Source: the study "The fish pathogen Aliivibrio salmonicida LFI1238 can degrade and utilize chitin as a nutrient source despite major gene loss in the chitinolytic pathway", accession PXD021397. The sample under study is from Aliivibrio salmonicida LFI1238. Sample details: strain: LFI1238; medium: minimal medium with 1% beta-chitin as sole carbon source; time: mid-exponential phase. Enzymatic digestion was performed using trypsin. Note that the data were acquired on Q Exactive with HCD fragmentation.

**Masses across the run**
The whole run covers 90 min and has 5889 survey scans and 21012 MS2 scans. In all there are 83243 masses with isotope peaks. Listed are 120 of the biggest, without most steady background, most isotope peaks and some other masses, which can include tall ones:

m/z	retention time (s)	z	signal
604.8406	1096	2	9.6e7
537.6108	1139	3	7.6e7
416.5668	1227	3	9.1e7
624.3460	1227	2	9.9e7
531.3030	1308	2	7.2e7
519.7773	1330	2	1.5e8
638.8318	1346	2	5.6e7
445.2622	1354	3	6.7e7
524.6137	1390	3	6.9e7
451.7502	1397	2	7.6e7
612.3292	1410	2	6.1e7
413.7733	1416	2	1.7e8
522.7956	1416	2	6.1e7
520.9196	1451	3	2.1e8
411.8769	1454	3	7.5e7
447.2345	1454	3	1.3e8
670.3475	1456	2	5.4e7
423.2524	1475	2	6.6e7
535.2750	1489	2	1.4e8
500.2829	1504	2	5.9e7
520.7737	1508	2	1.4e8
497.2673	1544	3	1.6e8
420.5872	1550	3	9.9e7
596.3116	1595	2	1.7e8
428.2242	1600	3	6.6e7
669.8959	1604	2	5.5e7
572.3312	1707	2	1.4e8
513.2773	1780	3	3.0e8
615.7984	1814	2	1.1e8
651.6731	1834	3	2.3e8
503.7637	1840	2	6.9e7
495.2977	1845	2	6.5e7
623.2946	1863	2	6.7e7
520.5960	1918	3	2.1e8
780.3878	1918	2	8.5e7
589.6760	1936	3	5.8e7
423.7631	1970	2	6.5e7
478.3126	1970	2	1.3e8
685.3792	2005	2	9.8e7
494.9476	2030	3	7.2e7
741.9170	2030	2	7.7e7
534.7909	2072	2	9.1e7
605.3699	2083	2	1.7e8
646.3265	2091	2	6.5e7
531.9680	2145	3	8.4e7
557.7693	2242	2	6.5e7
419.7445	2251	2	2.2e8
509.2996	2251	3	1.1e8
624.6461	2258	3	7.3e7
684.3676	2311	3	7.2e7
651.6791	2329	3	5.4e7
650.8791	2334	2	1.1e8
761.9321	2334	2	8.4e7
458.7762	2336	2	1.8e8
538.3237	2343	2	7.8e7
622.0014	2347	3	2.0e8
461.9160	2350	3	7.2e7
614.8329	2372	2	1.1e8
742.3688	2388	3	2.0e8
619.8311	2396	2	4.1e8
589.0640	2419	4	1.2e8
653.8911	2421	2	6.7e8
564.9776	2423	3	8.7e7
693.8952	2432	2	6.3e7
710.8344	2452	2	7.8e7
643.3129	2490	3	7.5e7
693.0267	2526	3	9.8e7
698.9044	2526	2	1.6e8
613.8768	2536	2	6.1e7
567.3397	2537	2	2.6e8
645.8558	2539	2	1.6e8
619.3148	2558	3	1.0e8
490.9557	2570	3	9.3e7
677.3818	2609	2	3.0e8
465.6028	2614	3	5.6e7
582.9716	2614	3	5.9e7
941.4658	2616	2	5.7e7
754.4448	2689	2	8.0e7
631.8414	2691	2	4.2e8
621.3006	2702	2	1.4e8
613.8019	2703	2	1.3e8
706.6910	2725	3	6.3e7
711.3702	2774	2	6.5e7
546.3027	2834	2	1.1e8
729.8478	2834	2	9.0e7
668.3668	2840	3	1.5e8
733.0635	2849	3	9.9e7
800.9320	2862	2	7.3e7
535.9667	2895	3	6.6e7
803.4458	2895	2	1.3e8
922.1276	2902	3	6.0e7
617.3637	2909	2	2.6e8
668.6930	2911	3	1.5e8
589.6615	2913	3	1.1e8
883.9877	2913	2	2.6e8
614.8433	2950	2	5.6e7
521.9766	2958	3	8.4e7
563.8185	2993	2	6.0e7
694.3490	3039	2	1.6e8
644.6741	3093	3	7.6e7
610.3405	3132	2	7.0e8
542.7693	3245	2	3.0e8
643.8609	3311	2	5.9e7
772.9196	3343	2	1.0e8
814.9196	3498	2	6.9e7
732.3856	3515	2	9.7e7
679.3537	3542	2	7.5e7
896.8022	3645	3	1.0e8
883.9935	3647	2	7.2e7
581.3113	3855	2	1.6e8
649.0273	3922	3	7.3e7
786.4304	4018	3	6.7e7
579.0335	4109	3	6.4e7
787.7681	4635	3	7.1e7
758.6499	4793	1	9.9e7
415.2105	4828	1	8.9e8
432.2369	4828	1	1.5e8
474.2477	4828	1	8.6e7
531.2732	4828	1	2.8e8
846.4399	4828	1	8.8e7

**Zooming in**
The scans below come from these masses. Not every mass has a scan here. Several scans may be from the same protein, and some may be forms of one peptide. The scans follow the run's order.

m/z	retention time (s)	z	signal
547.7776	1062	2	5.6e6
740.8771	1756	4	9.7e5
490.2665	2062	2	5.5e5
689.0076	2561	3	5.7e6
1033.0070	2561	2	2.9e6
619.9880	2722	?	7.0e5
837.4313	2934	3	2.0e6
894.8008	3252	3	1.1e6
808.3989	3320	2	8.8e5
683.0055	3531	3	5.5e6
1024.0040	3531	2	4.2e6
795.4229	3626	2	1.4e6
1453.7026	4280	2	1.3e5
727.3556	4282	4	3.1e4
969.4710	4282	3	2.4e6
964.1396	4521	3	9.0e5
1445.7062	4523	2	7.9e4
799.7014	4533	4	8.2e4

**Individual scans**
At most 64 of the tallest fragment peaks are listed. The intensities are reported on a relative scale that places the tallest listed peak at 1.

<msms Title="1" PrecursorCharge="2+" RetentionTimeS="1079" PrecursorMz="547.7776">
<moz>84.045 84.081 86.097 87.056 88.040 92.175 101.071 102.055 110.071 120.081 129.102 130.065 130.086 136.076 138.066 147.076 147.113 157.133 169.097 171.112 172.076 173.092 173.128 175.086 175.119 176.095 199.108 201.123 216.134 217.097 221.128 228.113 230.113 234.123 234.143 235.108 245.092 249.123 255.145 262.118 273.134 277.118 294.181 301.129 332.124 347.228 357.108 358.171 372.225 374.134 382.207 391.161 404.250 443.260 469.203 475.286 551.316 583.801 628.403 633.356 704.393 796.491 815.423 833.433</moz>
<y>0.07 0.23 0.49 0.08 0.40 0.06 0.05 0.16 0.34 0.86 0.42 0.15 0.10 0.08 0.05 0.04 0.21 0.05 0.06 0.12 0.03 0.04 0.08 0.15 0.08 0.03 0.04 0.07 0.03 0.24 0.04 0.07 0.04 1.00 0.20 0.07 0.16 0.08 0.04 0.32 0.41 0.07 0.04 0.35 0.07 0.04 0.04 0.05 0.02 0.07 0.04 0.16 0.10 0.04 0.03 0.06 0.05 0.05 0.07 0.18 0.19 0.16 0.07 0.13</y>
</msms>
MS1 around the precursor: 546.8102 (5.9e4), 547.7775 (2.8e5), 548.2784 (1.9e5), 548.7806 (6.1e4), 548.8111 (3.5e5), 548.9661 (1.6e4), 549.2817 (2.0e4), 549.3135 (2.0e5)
Best candidate: NFEAGTAGISK - 99%
Protein: Phosphoglycerate kinase (pgk, B6EMW2)
Peak assignments: 84.045 [immonium E-H2O], 84.081 [immonium K-NH3], 86.097 [immonium L/I], 87.056 [a(1)], 102.055 [immonium E], 120.081 [immonium F], 129.102 [y(1)-H2O], 130.086 [y(1)-NH3], 147.113 [y(1)], 171.112 [int GI], 173.092 [int TA], 173.128 [int IS-CO], 201.123 [int IS], 216.134 [y(2)-H2O], 230.113 [int AGT], 234.123 [a(2)], 234.143 [y(2)], 245.092 [b(2)-NH3], 249.123 [int FE-CO], 262.118 [b(2)], 277.118 [int FE], 347.228 [y(3)], 374.134 [b(3)-NH3], 391.161 [b(3)], 404.250 [y(4)], 475.286 [y(5)], 633.356 [y(7)], 704.393 [y(8)], 815.423 [y(9)-H2O], 833.433 [y(9)]

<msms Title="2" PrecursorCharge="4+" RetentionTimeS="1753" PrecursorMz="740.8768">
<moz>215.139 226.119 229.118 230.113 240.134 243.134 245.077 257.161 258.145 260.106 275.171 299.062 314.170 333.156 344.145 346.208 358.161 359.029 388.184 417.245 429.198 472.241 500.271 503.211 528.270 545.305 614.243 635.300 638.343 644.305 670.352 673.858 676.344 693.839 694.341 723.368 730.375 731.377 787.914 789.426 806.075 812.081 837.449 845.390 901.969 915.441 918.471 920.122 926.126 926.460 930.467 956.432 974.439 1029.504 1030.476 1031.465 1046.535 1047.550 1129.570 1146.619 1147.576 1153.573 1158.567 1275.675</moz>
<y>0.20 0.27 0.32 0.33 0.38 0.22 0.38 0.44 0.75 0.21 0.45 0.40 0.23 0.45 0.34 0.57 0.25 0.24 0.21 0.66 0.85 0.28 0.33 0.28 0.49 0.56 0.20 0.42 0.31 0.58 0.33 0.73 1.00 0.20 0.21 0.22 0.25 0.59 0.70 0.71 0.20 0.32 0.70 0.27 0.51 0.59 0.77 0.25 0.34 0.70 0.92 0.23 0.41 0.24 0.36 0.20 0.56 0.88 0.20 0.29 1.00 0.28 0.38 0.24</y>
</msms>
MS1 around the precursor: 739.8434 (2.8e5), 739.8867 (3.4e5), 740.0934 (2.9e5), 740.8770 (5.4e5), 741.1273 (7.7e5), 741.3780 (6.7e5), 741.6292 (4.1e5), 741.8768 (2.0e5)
Best candidate: unassigned

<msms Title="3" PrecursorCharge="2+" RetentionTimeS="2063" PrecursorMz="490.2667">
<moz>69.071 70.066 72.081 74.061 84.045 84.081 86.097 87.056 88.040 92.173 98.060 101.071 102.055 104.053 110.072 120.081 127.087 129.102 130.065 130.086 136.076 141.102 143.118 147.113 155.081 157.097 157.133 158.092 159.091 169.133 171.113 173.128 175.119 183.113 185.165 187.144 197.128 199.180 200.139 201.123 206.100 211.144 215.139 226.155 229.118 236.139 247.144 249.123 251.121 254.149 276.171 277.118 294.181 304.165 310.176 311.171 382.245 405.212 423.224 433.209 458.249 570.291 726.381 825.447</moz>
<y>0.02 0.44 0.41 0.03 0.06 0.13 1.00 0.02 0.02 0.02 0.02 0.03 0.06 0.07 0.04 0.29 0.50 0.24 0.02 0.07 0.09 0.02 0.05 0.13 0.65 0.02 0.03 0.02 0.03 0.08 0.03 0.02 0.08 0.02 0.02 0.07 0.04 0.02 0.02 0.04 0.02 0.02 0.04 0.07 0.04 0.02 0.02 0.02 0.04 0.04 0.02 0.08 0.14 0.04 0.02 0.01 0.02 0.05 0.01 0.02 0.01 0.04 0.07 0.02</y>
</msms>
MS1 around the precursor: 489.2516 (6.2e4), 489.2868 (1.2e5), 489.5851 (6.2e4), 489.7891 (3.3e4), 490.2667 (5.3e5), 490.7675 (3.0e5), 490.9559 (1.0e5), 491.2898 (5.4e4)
Best candidate: GPVGVFEFK - 99%
Protein: Phosphoglycerate kinase (pgk, B6EMW2)
Peak assignments: 70.066 [immonium P], 72.081 [immonium V], 84.045 [immonium E-H2O], 84.081 [immonium K-NH3], 102.055 [immonium E], 120.081 [immonium F], 127.087 [a(2)], 129.102 [y(1)-H2O], 130.086 [y(1)-NH3], 147.113 [y(1)], 155.081 [b(2)], 157.097 [int VG], 169.133 [int PV-CO], 197.128 [int PV], 226.155 [a(3)], 236.139 [b(3)-H2O], 247.144 [int VF], 249.123 [int FE-CO], 254.149 [b(3)], 276.171 [y(2)-H2O], 277.118 [int FE], 294.181 [y(2)], 304.165 [int GVF], 311.171 [b(4)], 405.212 [y(3)-H2O], 423.224 [y(3)], 433.209 [int GVFE], 570.291 [y(4)], 726.381 [y(6)], 825.447 [y(7)]

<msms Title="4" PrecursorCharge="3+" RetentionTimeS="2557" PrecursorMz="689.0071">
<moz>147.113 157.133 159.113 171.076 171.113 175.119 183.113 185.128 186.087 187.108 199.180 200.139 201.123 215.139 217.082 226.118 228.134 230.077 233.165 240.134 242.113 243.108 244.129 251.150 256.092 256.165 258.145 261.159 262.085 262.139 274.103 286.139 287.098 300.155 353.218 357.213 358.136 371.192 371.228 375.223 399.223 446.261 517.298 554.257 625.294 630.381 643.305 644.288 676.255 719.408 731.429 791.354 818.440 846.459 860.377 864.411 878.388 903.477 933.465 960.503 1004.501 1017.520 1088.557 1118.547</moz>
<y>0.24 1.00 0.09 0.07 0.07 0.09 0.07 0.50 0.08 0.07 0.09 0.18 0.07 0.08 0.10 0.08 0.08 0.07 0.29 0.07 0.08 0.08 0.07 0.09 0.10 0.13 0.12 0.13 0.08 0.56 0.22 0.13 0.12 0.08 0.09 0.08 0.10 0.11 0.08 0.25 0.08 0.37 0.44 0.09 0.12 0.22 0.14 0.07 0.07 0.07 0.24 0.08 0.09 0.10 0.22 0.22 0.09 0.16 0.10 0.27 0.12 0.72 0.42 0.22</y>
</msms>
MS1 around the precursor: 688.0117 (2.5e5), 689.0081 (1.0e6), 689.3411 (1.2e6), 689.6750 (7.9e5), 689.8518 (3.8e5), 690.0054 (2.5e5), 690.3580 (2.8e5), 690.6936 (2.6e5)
Best candidate: AIADSEGFSVAGGGDTLAAIDK - 99%
Protein: Phosphoglycerate kinase (pgk, B6EMW2)
Peak assignments: 147.113 [y(1)], 157.133 [a(2)], 159.113 [int SV-CO], 171.113 [int VA], 185.128 [b(2)], 186.087 [int AGG], 187.108 [int SV], 215.139 [int TL], 217.082 [int SE], 228.134 [int VAG], 230.077 [int GGD], 240.134 [int SVA-H2O], 243.108 [int AGGG], 244.129 [y(2)-H2O], 256.092 [int ADS-H2O], 256.165 [b(3)], 258.145 [int SVA], 262.139 [y(2)], 274.103 [int ADS], 287.098 [int GGGD], 300.155 [int IAD], 357.213 [y(3)-H2O], 371.192 [b(4)], 375.223 [y(3)], 446.261 [y(4)], 517.298 [y(5)], 630.381 [y(6)], 644.288 [b(7)], 731.429 [y(7)], 791.354 [b(8)], 846.459 [y(8)], 860.377 [b(9)-H2O], 878.388 [b(9)], 903.477 [y(9)], 960.503 [y(10)], 1017.520 [y(11)], 1088.557 [y(12)]

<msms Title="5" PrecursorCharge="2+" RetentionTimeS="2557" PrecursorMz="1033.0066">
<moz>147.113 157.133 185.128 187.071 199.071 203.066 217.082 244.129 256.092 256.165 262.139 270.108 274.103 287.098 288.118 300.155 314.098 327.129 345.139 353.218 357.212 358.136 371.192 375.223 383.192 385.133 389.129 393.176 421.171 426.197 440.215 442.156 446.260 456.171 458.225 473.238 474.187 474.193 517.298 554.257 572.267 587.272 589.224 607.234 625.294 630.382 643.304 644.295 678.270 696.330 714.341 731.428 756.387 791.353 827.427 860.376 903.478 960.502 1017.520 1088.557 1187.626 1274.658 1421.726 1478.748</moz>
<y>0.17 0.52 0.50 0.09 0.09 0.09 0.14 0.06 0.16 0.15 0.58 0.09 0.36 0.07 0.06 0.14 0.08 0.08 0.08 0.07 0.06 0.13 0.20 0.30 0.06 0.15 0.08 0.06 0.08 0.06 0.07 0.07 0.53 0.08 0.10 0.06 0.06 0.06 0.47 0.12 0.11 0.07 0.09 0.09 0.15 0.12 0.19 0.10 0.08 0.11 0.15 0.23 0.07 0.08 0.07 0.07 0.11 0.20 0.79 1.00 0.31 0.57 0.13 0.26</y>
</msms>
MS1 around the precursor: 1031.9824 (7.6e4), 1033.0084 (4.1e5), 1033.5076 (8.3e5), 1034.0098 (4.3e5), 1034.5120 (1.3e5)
The same neutral mass as scan 4, in a different charge state and at about the same time. The peaks in common include that scan's y(4), y(5), y(6), y(7), y(9), y(10), y(11) and y(12).
Best candidate: AIADSEGFSVAGGGDTLAAIDK - 99%
Protein: Phosphoglycerate kinase (pgk, B6EMW2)
Peak assignments: 147.113 [y(1)], 157.133 [a(2)], 185.128 [b(2)], 187.071 [int AD], 199.071 [int SE-H2O], 203.066 [int DS], 217.082 [int SE], 244.129 [y(2)-H2O], 256.092 [int ADS-H2O], 256.165 [b(3)], 262.139 [y(2)], 274.103 [int ADS], 287.098 [int GGGD], 300.155 [int IAD], 357.212 [y(3)-H2O], 371.192 [b(4)], 375.223 [y(3)], 389.129 [int DSEG], 421.171 [int SEGF], 440.215 [b(5)-H2O], 446.260 [y(4)], 458.225 [b(5)], 517.298 [y(5)], 587.272 [b(6)], 630.382 [y(6)], 731.428 [y(7)], 791.353 [b(8)], 860.376 [b(9)-H2O], 903.478 [y(9)], 960.502 [y(10)], 1017.520 [y(11)], 1088.557 [y(12)], 1187.626 [y(13)], 1274.658 [y(14)], 1421.726 [y(15)], 1478.748 [y(16)]

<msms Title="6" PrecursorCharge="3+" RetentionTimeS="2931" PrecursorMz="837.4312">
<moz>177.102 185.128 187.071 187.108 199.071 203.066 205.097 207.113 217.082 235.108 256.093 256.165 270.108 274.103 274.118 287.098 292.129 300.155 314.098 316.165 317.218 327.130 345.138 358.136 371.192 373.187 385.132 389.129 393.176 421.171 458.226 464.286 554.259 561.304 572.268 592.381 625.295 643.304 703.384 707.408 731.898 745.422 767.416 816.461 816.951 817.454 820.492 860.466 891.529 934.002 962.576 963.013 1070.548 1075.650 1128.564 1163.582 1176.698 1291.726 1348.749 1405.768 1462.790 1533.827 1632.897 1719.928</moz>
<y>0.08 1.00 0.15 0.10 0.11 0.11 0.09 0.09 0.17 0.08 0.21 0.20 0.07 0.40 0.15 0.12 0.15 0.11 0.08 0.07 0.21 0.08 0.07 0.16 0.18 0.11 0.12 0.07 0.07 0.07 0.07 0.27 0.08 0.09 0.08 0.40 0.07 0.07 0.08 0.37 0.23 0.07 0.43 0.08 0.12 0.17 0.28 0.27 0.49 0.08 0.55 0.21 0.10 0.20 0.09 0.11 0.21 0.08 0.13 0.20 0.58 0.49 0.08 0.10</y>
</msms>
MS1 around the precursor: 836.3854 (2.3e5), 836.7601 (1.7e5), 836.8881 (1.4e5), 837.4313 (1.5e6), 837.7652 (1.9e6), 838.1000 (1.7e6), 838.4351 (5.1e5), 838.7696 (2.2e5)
Against scan 4, the neutral mass is about 445.27 Da heavier. The peaks in common include scan 4's b(2), b(3) and b(4). Moved by the same mass: scan 4's y(1) to 592.381 (y(5) here), y(2) to 707.408 (y(6) here), y(3) to 820.492 (y(7) here), y(4) to 891.529 (y(8) here), y(6) to 1075.650 (y(10) here).
Best candidate: AIADSEGFSVAGGGDTLAAIDKFGIK - 99%
Protein: Phosphoglycerate kinase (pgk, B6EMW2)
Peak assignments: 177.102 [int GF-CO], 185.128 [b(2)], 187.071 [int AD], 187.108 [int SV], 199.071 [int SE-H2O], 203.066 [int DS], 205.097 [int GF], 207.113 [int FS-CO], 217.082 [int SE], 235.108 [int FS], 256.093 [int ADS-H2O], 256.165 [b(3)], 274.103 [int ADS], 274.118 [int GFS-H2O], 287.098 [int GGGD], 292.129 [int GFS], 300.155 [int IAD], 317.218 [y(3)], 371.192 [b(4)], 389.129 [int DSEG], 421.171 [int SEGF], 458.226 [b(5)], 464.286 [y(4)], 592.381 [y(5)], 703.384 [y(14)^2+], 707.408 [y(6)], 731.898 [y(15)^2+], 767.416 [y(16)^2+], 816.951 [y(17)^2+], 817.454 [y(17)^2+ iso1], 820.492 [y(7)], 860.466 [y(18)^2+], 891.529 [y(8)], 934.002 [y(19)^2+], 1070.548 [y(22)^2+], 1075.650 [y(10)], 1163.582 [y(24)^2+], 1176.698 [y(11)], 1291.726 [y(12)], 1348.749 [y(13)], 1405.768 [y(14)], 1462.790 [y(15)], 1533.827 [y(16)], 1632.897 [y(17)], 1719.928 [y(18)]

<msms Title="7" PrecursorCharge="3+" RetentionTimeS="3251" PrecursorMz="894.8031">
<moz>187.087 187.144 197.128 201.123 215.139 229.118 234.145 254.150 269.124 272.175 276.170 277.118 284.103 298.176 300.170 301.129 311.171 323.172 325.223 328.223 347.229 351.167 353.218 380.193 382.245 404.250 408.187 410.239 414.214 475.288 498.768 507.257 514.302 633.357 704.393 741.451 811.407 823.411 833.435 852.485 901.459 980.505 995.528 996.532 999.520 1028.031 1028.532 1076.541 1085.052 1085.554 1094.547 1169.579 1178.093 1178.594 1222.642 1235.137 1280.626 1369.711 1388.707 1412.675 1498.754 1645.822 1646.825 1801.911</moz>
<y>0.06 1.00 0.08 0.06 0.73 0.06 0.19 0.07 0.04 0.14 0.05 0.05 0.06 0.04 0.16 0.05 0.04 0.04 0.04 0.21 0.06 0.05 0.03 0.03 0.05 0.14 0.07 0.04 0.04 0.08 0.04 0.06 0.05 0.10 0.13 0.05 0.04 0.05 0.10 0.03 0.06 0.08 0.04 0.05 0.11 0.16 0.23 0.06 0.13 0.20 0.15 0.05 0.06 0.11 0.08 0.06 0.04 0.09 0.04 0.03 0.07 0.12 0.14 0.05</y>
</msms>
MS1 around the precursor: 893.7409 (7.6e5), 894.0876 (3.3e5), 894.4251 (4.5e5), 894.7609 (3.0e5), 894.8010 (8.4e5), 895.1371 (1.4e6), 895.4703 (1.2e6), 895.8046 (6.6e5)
Relative to scan 1, this peptide measures about 1587.85 Da heavier. Recurring here: scan 1's y(2), y(3), y(4), y(5), y(7), y(8) and y(9).
Best candidate: TILWNGPVGVFEFKNFEAGTAGISK - 99%
Protein: Phosphoglycerate kinase (pgk, B6EMW2)
Peak assignments: 187.144 [a(2)], 197.128 [b(2)-H2O], 201.123 [int IS], 215.139 [b(2)], 234.145 [y(2)], 254.150 [int GPV], 269.124 [int NGP], 272.175 [int LW-CO], 276.170 [int FK], 277.118 [int FE], 300.170 [int LW], 301.129 [int WN], 311.171 [int GPVG], 328.223 [b(3)], 347.229 [y(3)], 353.218 [int PVGV], 404.250 [y(4)], 414.214 [int LWN], 475.288 [y(5)], 514.302 [b(4)], 633.357 [y(7)], 704.393 [y(8)], 823.411 [y(15)^2+], 833.435 [y(9)], 901.459 [y(17)^2+], 980.505 [y(10)], 999.520 [y(19)^2+], 1028.031 [y(20)^2+], 1028.532 [y(20)^2+ iso1], 1076.541 [y(11)-H2O], 1085.052 [y(21)^2+], 1085.554 [y(21)^2+ iso1], 1094.547 [y(11)], 1169.579 [y(22)-NH3^2+], 1178.093 [y(22)^2+], 1178.594 [y(22)^2+ iso1], 1222.642 [y(12)], 1369.711 [y(13)], 1498.754 [y(14)], 1645.822 [y(15)], 1646.825 [y(15) iso1], 1801.911 [y(17)]

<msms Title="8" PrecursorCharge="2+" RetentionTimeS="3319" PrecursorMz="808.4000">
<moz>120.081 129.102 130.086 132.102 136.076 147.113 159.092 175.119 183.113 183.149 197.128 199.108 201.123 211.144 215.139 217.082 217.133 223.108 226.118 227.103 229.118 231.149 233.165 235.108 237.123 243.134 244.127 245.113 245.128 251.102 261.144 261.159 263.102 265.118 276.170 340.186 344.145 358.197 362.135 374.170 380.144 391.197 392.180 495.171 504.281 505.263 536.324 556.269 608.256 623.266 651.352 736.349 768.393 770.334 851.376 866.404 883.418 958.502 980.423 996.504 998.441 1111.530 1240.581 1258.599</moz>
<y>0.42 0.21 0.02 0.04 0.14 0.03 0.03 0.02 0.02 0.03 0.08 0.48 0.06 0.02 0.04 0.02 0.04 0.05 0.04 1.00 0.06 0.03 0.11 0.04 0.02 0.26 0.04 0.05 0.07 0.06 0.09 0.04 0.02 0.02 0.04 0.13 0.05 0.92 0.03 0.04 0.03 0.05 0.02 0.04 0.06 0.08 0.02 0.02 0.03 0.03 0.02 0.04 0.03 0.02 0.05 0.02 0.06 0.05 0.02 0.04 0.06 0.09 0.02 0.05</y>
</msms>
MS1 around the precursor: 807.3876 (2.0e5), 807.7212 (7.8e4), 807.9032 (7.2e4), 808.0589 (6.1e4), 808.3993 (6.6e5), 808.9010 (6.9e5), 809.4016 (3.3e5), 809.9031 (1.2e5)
Best candidate: LFKDTYDLDFPEI - 99%
Protein: Curli production assembly/transport component CsgE (csgE, B6ENC3)
Peak assignments: 120.081 [immonium F], 132.102 [y(1)], 136.076 [immonium Y], 199.108 [int PE-CO], 201.123 [int DL-CO], 217.082 [int DT], 217.133 [int FP-CO], 227.103 [int PE], 229.118 [int DL], 233.165 [a(2)], 235.108 [int DF-CO], 237.123 [int TY-CO], 243.134 [y(2)-H2O], 244.127 [int KD], 245.128 [int FP], 261.144 [y(2)], 261.159 [b(2)], 263.102 [int DF], 265.118 [int TY], 276.170 [int FK], 340.186 [y(3)-H2O], 344.145 [int DLD], 358.197 [y(3)], 362.135 [int DTY-H2O], 374.170 [int FPE], 380.144 [int DTY], 391.197 [int FKD], 392.180 [int YDL], 495.171 [int DTYD], 504.281 [b(4)], 505.263 [y(4)], 556.269 [b(9)^2+], 768.393 [b(6)], 883.418 [b(7)], 996.504 [b(8)], 1111.530 [b(9)], 1240.581 [b(10)-H2O], 1258.599 [b(10)]

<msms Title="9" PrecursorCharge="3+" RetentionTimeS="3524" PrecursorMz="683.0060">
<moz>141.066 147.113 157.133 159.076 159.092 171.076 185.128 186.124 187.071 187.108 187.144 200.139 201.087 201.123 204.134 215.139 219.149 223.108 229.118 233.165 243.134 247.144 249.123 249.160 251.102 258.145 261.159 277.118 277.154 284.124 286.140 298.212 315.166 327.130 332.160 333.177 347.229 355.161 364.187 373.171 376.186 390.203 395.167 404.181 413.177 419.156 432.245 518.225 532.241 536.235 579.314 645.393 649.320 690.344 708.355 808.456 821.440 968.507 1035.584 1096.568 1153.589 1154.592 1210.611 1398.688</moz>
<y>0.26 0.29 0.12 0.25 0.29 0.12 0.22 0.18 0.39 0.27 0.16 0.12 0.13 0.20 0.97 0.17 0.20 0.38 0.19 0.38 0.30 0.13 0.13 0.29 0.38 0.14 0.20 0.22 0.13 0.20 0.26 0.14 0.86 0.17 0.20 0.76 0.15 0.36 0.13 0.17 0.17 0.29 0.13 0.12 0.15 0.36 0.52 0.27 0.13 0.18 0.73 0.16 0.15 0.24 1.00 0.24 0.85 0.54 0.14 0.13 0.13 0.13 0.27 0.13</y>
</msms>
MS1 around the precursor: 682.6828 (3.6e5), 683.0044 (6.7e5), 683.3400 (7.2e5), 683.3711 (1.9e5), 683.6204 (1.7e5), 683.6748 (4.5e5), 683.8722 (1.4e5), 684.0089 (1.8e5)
Best candidate: ADVSYISTGGGAFLEFVEGK - 99%
Protein: Phosphoglycerate kinase (pgk, B6EMW2)
Peak assignments: 147.113 [y(1)], 159.076 [a(2)], 186.124 [y(2)-H2O], 187.071 [b(2)], 187.108 [y(2)-NH3], 201.123 [int IS], 204.134 [y(2)], 215.139 [int LE-CO], 219.149 [int FV-CO], 223.108 [int SY-CO], 229.118 [int VE], 233.165 [int FL-CO], 243.134 [int LE], 247.144 [int FV], 249.123 [int EF-CO], 249.160 [int YI-CO], 251.102 [int SY], 258.145 [a(3)], 261.159 [int FL], 277.118 [int EF], 277.154 [int YI], 286.140 [b(3)], 315.166 [y(3)-H2O], 333.177 [y(3)], 355.161 [b(4)-H2O], 364.187 [int SYI], 373.171 [b(4)], 376.186 [int EFV], 390.203 [int FLE], 432.245 [y(4)], 518.225 [b(5)-H2O], 536.235 [b(5)], 579.314 [y(5)], 649.320 [b(6)], 690.344 [y(6)-H2O], 708.355 [y(6)], 821.440 [y(7)], 968.507 [y(8)], 1096.568 [y(10)], 1153.589 [y(11)], 1154.592 [y(11) iso1], 1210.611 [y(12)], 1398.688 [y(14)]

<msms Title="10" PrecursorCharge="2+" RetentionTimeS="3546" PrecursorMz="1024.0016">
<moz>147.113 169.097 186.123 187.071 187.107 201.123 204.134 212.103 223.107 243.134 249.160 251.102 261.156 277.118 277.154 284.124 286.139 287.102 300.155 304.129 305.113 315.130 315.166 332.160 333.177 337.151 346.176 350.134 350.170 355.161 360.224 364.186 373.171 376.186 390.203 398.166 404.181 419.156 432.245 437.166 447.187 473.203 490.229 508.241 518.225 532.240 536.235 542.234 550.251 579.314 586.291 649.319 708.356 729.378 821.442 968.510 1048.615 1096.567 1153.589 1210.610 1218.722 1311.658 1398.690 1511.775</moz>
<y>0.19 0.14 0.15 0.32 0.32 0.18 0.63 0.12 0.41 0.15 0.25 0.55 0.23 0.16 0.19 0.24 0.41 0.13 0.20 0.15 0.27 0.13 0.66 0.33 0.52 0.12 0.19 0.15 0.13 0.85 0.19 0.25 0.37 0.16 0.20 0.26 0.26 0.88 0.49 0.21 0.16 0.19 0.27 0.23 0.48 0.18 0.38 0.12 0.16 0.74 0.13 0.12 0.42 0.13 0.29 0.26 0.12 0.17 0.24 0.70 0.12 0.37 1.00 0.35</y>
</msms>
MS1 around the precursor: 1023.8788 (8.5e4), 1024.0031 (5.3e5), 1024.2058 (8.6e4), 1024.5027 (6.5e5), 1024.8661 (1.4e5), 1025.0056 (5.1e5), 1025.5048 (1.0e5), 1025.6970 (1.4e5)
The same neutral mass as scan 9, at another charge and at about the same time. The peaks in common include scan 9's y(5), y(6), y(7), y(8), y(10), y(11), y(12) and y(14).
Best candidate: ADVSYISTGGGAFLEFVEGK - 99%
Protein: Phosphoglycerate kinase (pgk, B6EMW2)
Peak assignments: 147.113 [y(1)], 186.123 [y(2)-H2O], 187.071 [b(2)], 187.107 [y(2)-NH3], 201.123 [int IS], 204.134 [y(2)], 223.107 [int SY-CO], 243.134 [int LE], 249.160 [int YI-CO], 251.102 [int SY], 277.118 [int EF], 277.154 [int YI], 286.139 [b(3)], 315.166 [y(3)-H2O], 332.160 [int VSY-H2O], 333.177 [y(3)], 346.176 [int SYI-H2O], 350.170 [int VSY], 355.161 [b(4)-H2O], 364.186 [int SYI], 373.171 [b(4)], 376.186 [int EFV], 390.203 [int FLE], 432.245 [y(4)], 508.241 [a(5)], 518.225 [b(5)-H2O], 536.235 [b(5)], 579.314 [y(5)], 649.319 [b(6)], 708.356 [y(6)], 821.442 [y(7)], 968.510 [y(8)], 1096.567 [y(10)], 1153.589 [y(11)], 1210.610 [y(12)], 1311.658 [y(13)], 1398.690 [y(14)], 1511.775 [y(15)]

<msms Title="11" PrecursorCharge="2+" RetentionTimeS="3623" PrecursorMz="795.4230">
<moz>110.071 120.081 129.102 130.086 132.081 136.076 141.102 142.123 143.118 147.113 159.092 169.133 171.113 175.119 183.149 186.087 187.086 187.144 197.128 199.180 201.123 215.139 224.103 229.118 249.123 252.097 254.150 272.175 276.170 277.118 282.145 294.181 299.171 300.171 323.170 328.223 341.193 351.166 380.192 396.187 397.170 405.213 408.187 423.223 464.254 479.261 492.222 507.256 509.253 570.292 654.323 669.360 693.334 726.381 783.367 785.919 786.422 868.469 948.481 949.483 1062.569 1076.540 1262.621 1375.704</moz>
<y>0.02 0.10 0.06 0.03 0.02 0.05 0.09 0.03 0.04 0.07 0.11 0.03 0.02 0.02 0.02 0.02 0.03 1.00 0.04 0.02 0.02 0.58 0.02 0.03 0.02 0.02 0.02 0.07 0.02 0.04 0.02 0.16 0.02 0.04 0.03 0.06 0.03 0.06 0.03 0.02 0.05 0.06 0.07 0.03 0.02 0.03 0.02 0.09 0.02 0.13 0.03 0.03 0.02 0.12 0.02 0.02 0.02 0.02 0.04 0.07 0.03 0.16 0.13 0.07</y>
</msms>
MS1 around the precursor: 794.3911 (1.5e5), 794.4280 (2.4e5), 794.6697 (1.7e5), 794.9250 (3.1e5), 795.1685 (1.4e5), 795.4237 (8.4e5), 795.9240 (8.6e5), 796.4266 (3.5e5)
Relative to scan 3, this peptide measures about 610.31 Da heavier. Shared peaks include scan 3's y(1), y(2), y(3), y(4) and y(6).
Best candidate: TILWN[Ammonia-loss]GPVGVFEFK - 70%
Protein: Phosphoglycerate kinase (pgk, B6EMW2), if the peptide is right
Peak assignments: 120.081 [immonium F], 129.102 [y(1)-H2O], 130.086 [y(1)-NH3], 147.113 [y(1)], 159.092 [immonium W], 187.144 [a(2)], 197.128 [b(2)-H2O], 215.139 [b(2)], 249.123 [int FE-CO], 252.097 [int N[Ammonia-loss]GP], 254.150 [int GPV], 272.175 [int LW-CO], 276.170 [y(2)-H2O], 277.118 [int FE], 294.181 [y(2)], 300.171 [int LW], 328.223 [b(3)], 351.166 [int N[Ammonia-loss]GPV], 405.213 [y(3)-H2O], 423.223 [y(3)], 570.292 [y(4)], 669.360 [y(5)], 726.381 [y(6)], 786.422 [precursor-H2O^2+], 1076.540 [y(10)], 1262.621 [y(11)], 1375.704 [y(12)]

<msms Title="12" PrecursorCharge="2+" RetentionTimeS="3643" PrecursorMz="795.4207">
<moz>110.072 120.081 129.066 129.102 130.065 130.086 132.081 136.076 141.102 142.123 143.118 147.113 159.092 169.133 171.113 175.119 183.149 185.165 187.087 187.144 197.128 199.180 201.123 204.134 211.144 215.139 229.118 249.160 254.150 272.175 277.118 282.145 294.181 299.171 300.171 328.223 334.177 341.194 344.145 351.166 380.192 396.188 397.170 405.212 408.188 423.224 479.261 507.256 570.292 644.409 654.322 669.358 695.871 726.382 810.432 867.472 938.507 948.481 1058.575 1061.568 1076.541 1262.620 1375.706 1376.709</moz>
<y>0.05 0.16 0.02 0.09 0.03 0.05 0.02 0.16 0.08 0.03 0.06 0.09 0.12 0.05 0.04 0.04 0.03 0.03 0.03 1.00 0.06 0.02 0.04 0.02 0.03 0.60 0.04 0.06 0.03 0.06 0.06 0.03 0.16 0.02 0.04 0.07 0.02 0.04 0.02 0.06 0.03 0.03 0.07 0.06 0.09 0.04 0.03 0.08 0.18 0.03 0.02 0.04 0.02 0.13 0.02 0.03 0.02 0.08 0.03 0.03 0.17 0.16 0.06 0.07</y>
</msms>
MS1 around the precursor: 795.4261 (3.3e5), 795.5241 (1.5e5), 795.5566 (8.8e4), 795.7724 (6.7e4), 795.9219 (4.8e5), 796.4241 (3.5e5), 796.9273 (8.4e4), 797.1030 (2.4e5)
Relative to scan 3, the neutral mass is about 610.31 Da heavier. Recurring here: scan 3's y(1), y(2), y(3), y(4) and y(6).
Best candidate: TILWN[Ammonia-loss]GPVGVFEFK - 70%
Protein: Phosphoglycerate kinase (pgk, B6EMW2), if the peptide is right
Peak assignments: 120.081 [immonium F], 129.102 [y(1)-H2O], 130.086 [y(1)-NH3], 147.113 [y(1)], 159.092 [immonium W], 187.144 [a(2)], 197.128 [b(2)-H2O], 215.139 [b(2)], 254.150 [int GPV], 272.175 [int LW-CO], 277.118 [int FE], 294.181 [y(2)], 300.171 [int LW], 328.223 [b(3)], 351.166 [int N[Ammonia-loss]GPV], 405.212 [y(3)-H2O], 423.224 [y(3)], 570.292 [y(4)], 669.358 [y(5)], 726.382 [y(6)], 1076.541 [y(10)], 1262.620 [y(11)], 1375.706 [y(12)], 1376.709 [y(12) iso1]

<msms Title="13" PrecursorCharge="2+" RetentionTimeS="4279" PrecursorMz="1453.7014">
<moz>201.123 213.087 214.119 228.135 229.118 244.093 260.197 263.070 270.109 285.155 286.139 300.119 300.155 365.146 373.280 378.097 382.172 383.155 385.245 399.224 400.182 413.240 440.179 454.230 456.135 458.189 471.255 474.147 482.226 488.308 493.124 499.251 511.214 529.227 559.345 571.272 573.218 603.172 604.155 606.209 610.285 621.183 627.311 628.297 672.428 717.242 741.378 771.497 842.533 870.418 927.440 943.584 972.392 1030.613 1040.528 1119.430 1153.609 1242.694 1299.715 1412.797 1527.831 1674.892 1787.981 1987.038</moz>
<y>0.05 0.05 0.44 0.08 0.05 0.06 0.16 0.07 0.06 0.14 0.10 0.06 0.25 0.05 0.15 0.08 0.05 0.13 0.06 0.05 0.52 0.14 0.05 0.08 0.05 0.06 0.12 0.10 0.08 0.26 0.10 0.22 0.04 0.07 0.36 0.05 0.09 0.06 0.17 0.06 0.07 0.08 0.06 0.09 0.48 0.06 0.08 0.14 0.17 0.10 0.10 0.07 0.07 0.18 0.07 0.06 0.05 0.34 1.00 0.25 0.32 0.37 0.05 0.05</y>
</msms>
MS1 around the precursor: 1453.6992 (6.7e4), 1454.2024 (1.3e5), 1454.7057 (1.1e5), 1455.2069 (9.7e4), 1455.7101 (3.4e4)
Best candidate: NVADVQDDDM[Oxidation]IFDLGPDSTAVLADIIK - 99%
Protein: Phosphoglycerate kinase (pgk, B6EMW2)
Peak assignments: 201.123 [int DL-CO], 213.087 [int PD], 214.119 [b(2)], 228.135 [int VQ], 229.118 [int DL], 244.093 [int QD], 260.197 [y(2)], 263.070 [int DM[Oxidation]], 270.109 [int GPD], 285.155 [b(3)], 286.139 [int VAD], 300.119 [int PDS], 300.155 [int LAD], 373.280 [y(3)], 378.097 [int DDM[Oxidation]], 382.172 [b(4)-H2O], 383.155 [b(4)-NH3], 385.245 [int TAVL], 399.224 [int VLAD], 400.182 [b(4)], 413.240 [int LADI], 458.189 [int DVQD], 471.255 [a(5)], 474.147 [int QDDD], 482.226 [b(5)-NH3], 488.308 [y(4)], 493.124 [int DDDM[Oxidation]], 499.251 [b(5)], 559.345 [y(5)], 571.272 [int PDSTAV], 610.285 [b(6)-NH3], 627.311 [b(6)], 672.428 [y(6)], 771.497 [y(7)], 842.533 [y(8)], 943.584 [y(9)], 972.392 [b(9)], 1030.613 [y(10)], 1119.430 [b(10)], 1242.694 [y(12)], 1299.715 [y(13)], 1412.797 [y(14)], 1527.831 [y(15)], 1674.892 [y(16)], 1787.981 [y(17)]

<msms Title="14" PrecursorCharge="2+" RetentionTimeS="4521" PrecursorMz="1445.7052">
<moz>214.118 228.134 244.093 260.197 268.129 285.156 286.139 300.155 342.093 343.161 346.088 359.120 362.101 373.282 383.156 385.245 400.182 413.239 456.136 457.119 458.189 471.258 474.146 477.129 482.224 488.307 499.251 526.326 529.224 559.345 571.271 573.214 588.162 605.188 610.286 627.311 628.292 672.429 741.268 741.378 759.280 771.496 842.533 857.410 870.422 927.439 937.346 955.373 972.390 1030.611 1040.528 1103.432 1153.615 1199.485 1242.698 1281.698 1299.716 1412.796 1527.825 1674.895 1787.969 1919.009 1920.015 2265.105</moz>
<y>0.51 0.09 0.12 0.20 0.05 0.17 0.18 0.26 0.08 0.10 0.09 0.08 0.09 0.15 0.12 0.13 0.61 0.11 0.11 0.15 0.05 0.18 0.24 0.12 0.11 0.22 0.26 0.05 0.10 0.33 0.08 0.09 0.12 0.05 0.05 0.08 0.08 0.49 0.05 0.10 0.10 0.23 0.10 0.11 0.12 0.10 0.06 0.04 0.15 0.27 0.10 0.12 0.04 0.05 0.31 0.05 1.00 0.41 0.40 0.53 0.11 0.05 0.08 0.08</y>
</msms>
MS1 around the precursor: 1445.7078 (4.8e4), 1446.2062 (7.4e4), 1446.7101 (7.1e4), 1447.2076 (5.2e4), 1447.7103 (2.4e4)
Compared with scan 13, this peptide measures about 15.99 Da lighter. The peaks in common include that scan's y(8), y(10), y(12), y(13), y(14), y(15), y(16) and y(17). Shifted by that mass: that scan's b(10) to 1103.432.
Best candidate: NVADVQDDDMIFDLGPDSTAVLADIIK - 99%
Protein: Phosphoglycerate kinase (pgk, B6EMW2)
Peak assignments: 214.118 [b(2)], 228.134 [int VQ], 244.093 [int QD], 260.197 [y(2)], 268.129 [b(3)-NH3], 285.156 [b(3)], 286.139 [int VAD], 300.155 [int LAD], 343.161 [int DVQ], 346.088 [int DDD], 359.120 [int QDD], 362.101 [int DDM], 373.282 [y(3)], 383.156 [b(4)-NH3], 385.245 [int TAVL], 400.182 [b(4)], 413.239 [int LADI], 458.189 [int DVQD], 471.258 [a(5)], 474.146 [int QDDD], 477.129 [int DDDM], 482.224 [b(5)-NH3], 488.307 [y(4)], 499.251 [b(5)], 559.345 [y(5)], 571.271 [int PDSTAV], 610.286 [b(6)-NH3], 627.311 [b(6)], 672.429 [y(6)], 771.496 [y(7)], 842.533 [y(8)], 955.373 [b(9)-NH3], 972.390 [b(9)], 1030.611 [y(10)], 1103.432 [b(10)], 1199.485 [b(11)-NH3], 1242.698 [y(12)], 1281.698 [y(13)-H2O], 1299.716 [y(13)], 1412.796 [y(14)], 1527.825 [y(15)], 1674.895 [y(16)], 1787.969 [y(17)], 1919.009 [y(18)], 1920.015 [y(18) iso1]

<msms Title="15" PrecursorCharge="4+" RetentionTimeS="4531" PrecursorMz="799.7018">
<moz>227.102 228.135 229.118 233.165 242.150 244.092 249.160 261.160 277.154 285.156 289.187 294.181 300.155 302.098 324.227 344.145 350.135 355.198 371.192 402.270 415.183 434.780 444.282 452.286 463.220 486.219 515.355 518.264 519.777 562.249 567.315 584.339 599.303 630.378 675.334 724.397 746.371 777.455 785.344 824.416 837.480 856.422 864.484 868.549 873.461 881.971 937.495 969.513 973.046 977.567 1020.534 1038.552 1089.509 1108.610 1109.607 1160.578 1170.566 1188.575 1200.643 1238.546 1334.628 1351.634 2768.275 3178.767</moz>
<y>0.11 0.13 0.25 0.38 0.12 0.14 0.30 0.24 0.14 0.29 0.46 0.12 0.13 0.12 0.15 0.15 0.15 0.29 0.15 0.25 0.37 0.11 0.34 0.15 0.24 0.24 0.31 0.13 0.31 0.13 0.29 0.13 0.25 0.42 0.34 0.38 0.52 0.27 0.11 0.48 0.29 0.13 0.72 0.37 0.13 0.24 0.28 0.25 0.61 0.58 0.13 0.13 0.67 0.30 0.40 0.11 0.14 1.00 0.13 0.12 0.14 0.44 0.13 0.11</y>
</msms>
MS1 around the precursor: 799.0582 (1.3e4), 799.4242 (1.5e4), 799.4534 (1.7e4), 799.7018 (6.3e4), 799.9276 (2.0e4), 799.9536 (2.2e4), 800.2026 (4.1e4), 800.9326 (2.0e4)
Best candidate: no confident match

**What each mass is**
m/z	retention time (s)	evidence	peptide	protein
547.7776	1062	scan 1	NFEAGTAGISK	pgk
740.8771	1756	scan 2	no label	-
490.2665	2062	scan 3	GPVGVFEFK	pgk
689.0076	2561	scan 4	AIADSEGFSVAGGGDTLAAIDK	pgk
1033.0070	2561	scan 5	AIADSEGFSVAGGGDTLAAIDK	pgk
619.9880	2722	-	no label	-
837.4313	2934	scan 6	AIADSEGFSVAGGGDTLAAIDKFGIK	pgk
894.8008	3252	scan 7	TILWNGPVGVFEFKNFEAGTAGISK	pgk
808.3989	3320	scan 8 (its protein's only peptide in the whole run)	LFKDTYDLDFPEI	csgE (rests on one peptide)
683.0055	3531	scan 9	ADVSYISTGGGAFLEFVEGK	pgk
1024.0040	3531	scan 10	ADVSYISTGGGAFLEFVEGK	pgk
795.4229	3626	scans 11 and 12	TILWN[Ammonia-loss]GPVGVFEFK (uncertain)	pgk, if the peptide is right
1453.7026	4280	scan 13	NVADVQDDDM[Oxidation]IFDLGPDSTAVLADIIK	pgk
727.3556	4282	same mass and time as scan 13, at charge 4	NVADVQDDDM[Oxidation]IFDLGPDSTAVLADIIK	pgk
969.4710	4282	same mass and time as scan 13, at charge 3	NVADVQDDDM[Oxidation]IFDLGPDSTAVLADIIK	pgk
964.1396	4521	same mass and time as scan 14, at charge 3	NVADVQDDDMIFDLGPDSTAVLADIIK	pgk
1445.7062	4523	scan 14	NVADVQDDDMIFDLGPDSTAVLADIIK	pgk
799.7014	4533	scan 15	no label	-

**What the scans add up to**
- Scans 1, 3, 4, 5, 6, 7, 9, 10, 13 and 14: 7 peptides of Phosphoglycerate kinase (pgk, B6EMW2). These scans cover residues 273-299 and 303-373 of its 387 residues. Scans 11 and 12 may belong here too.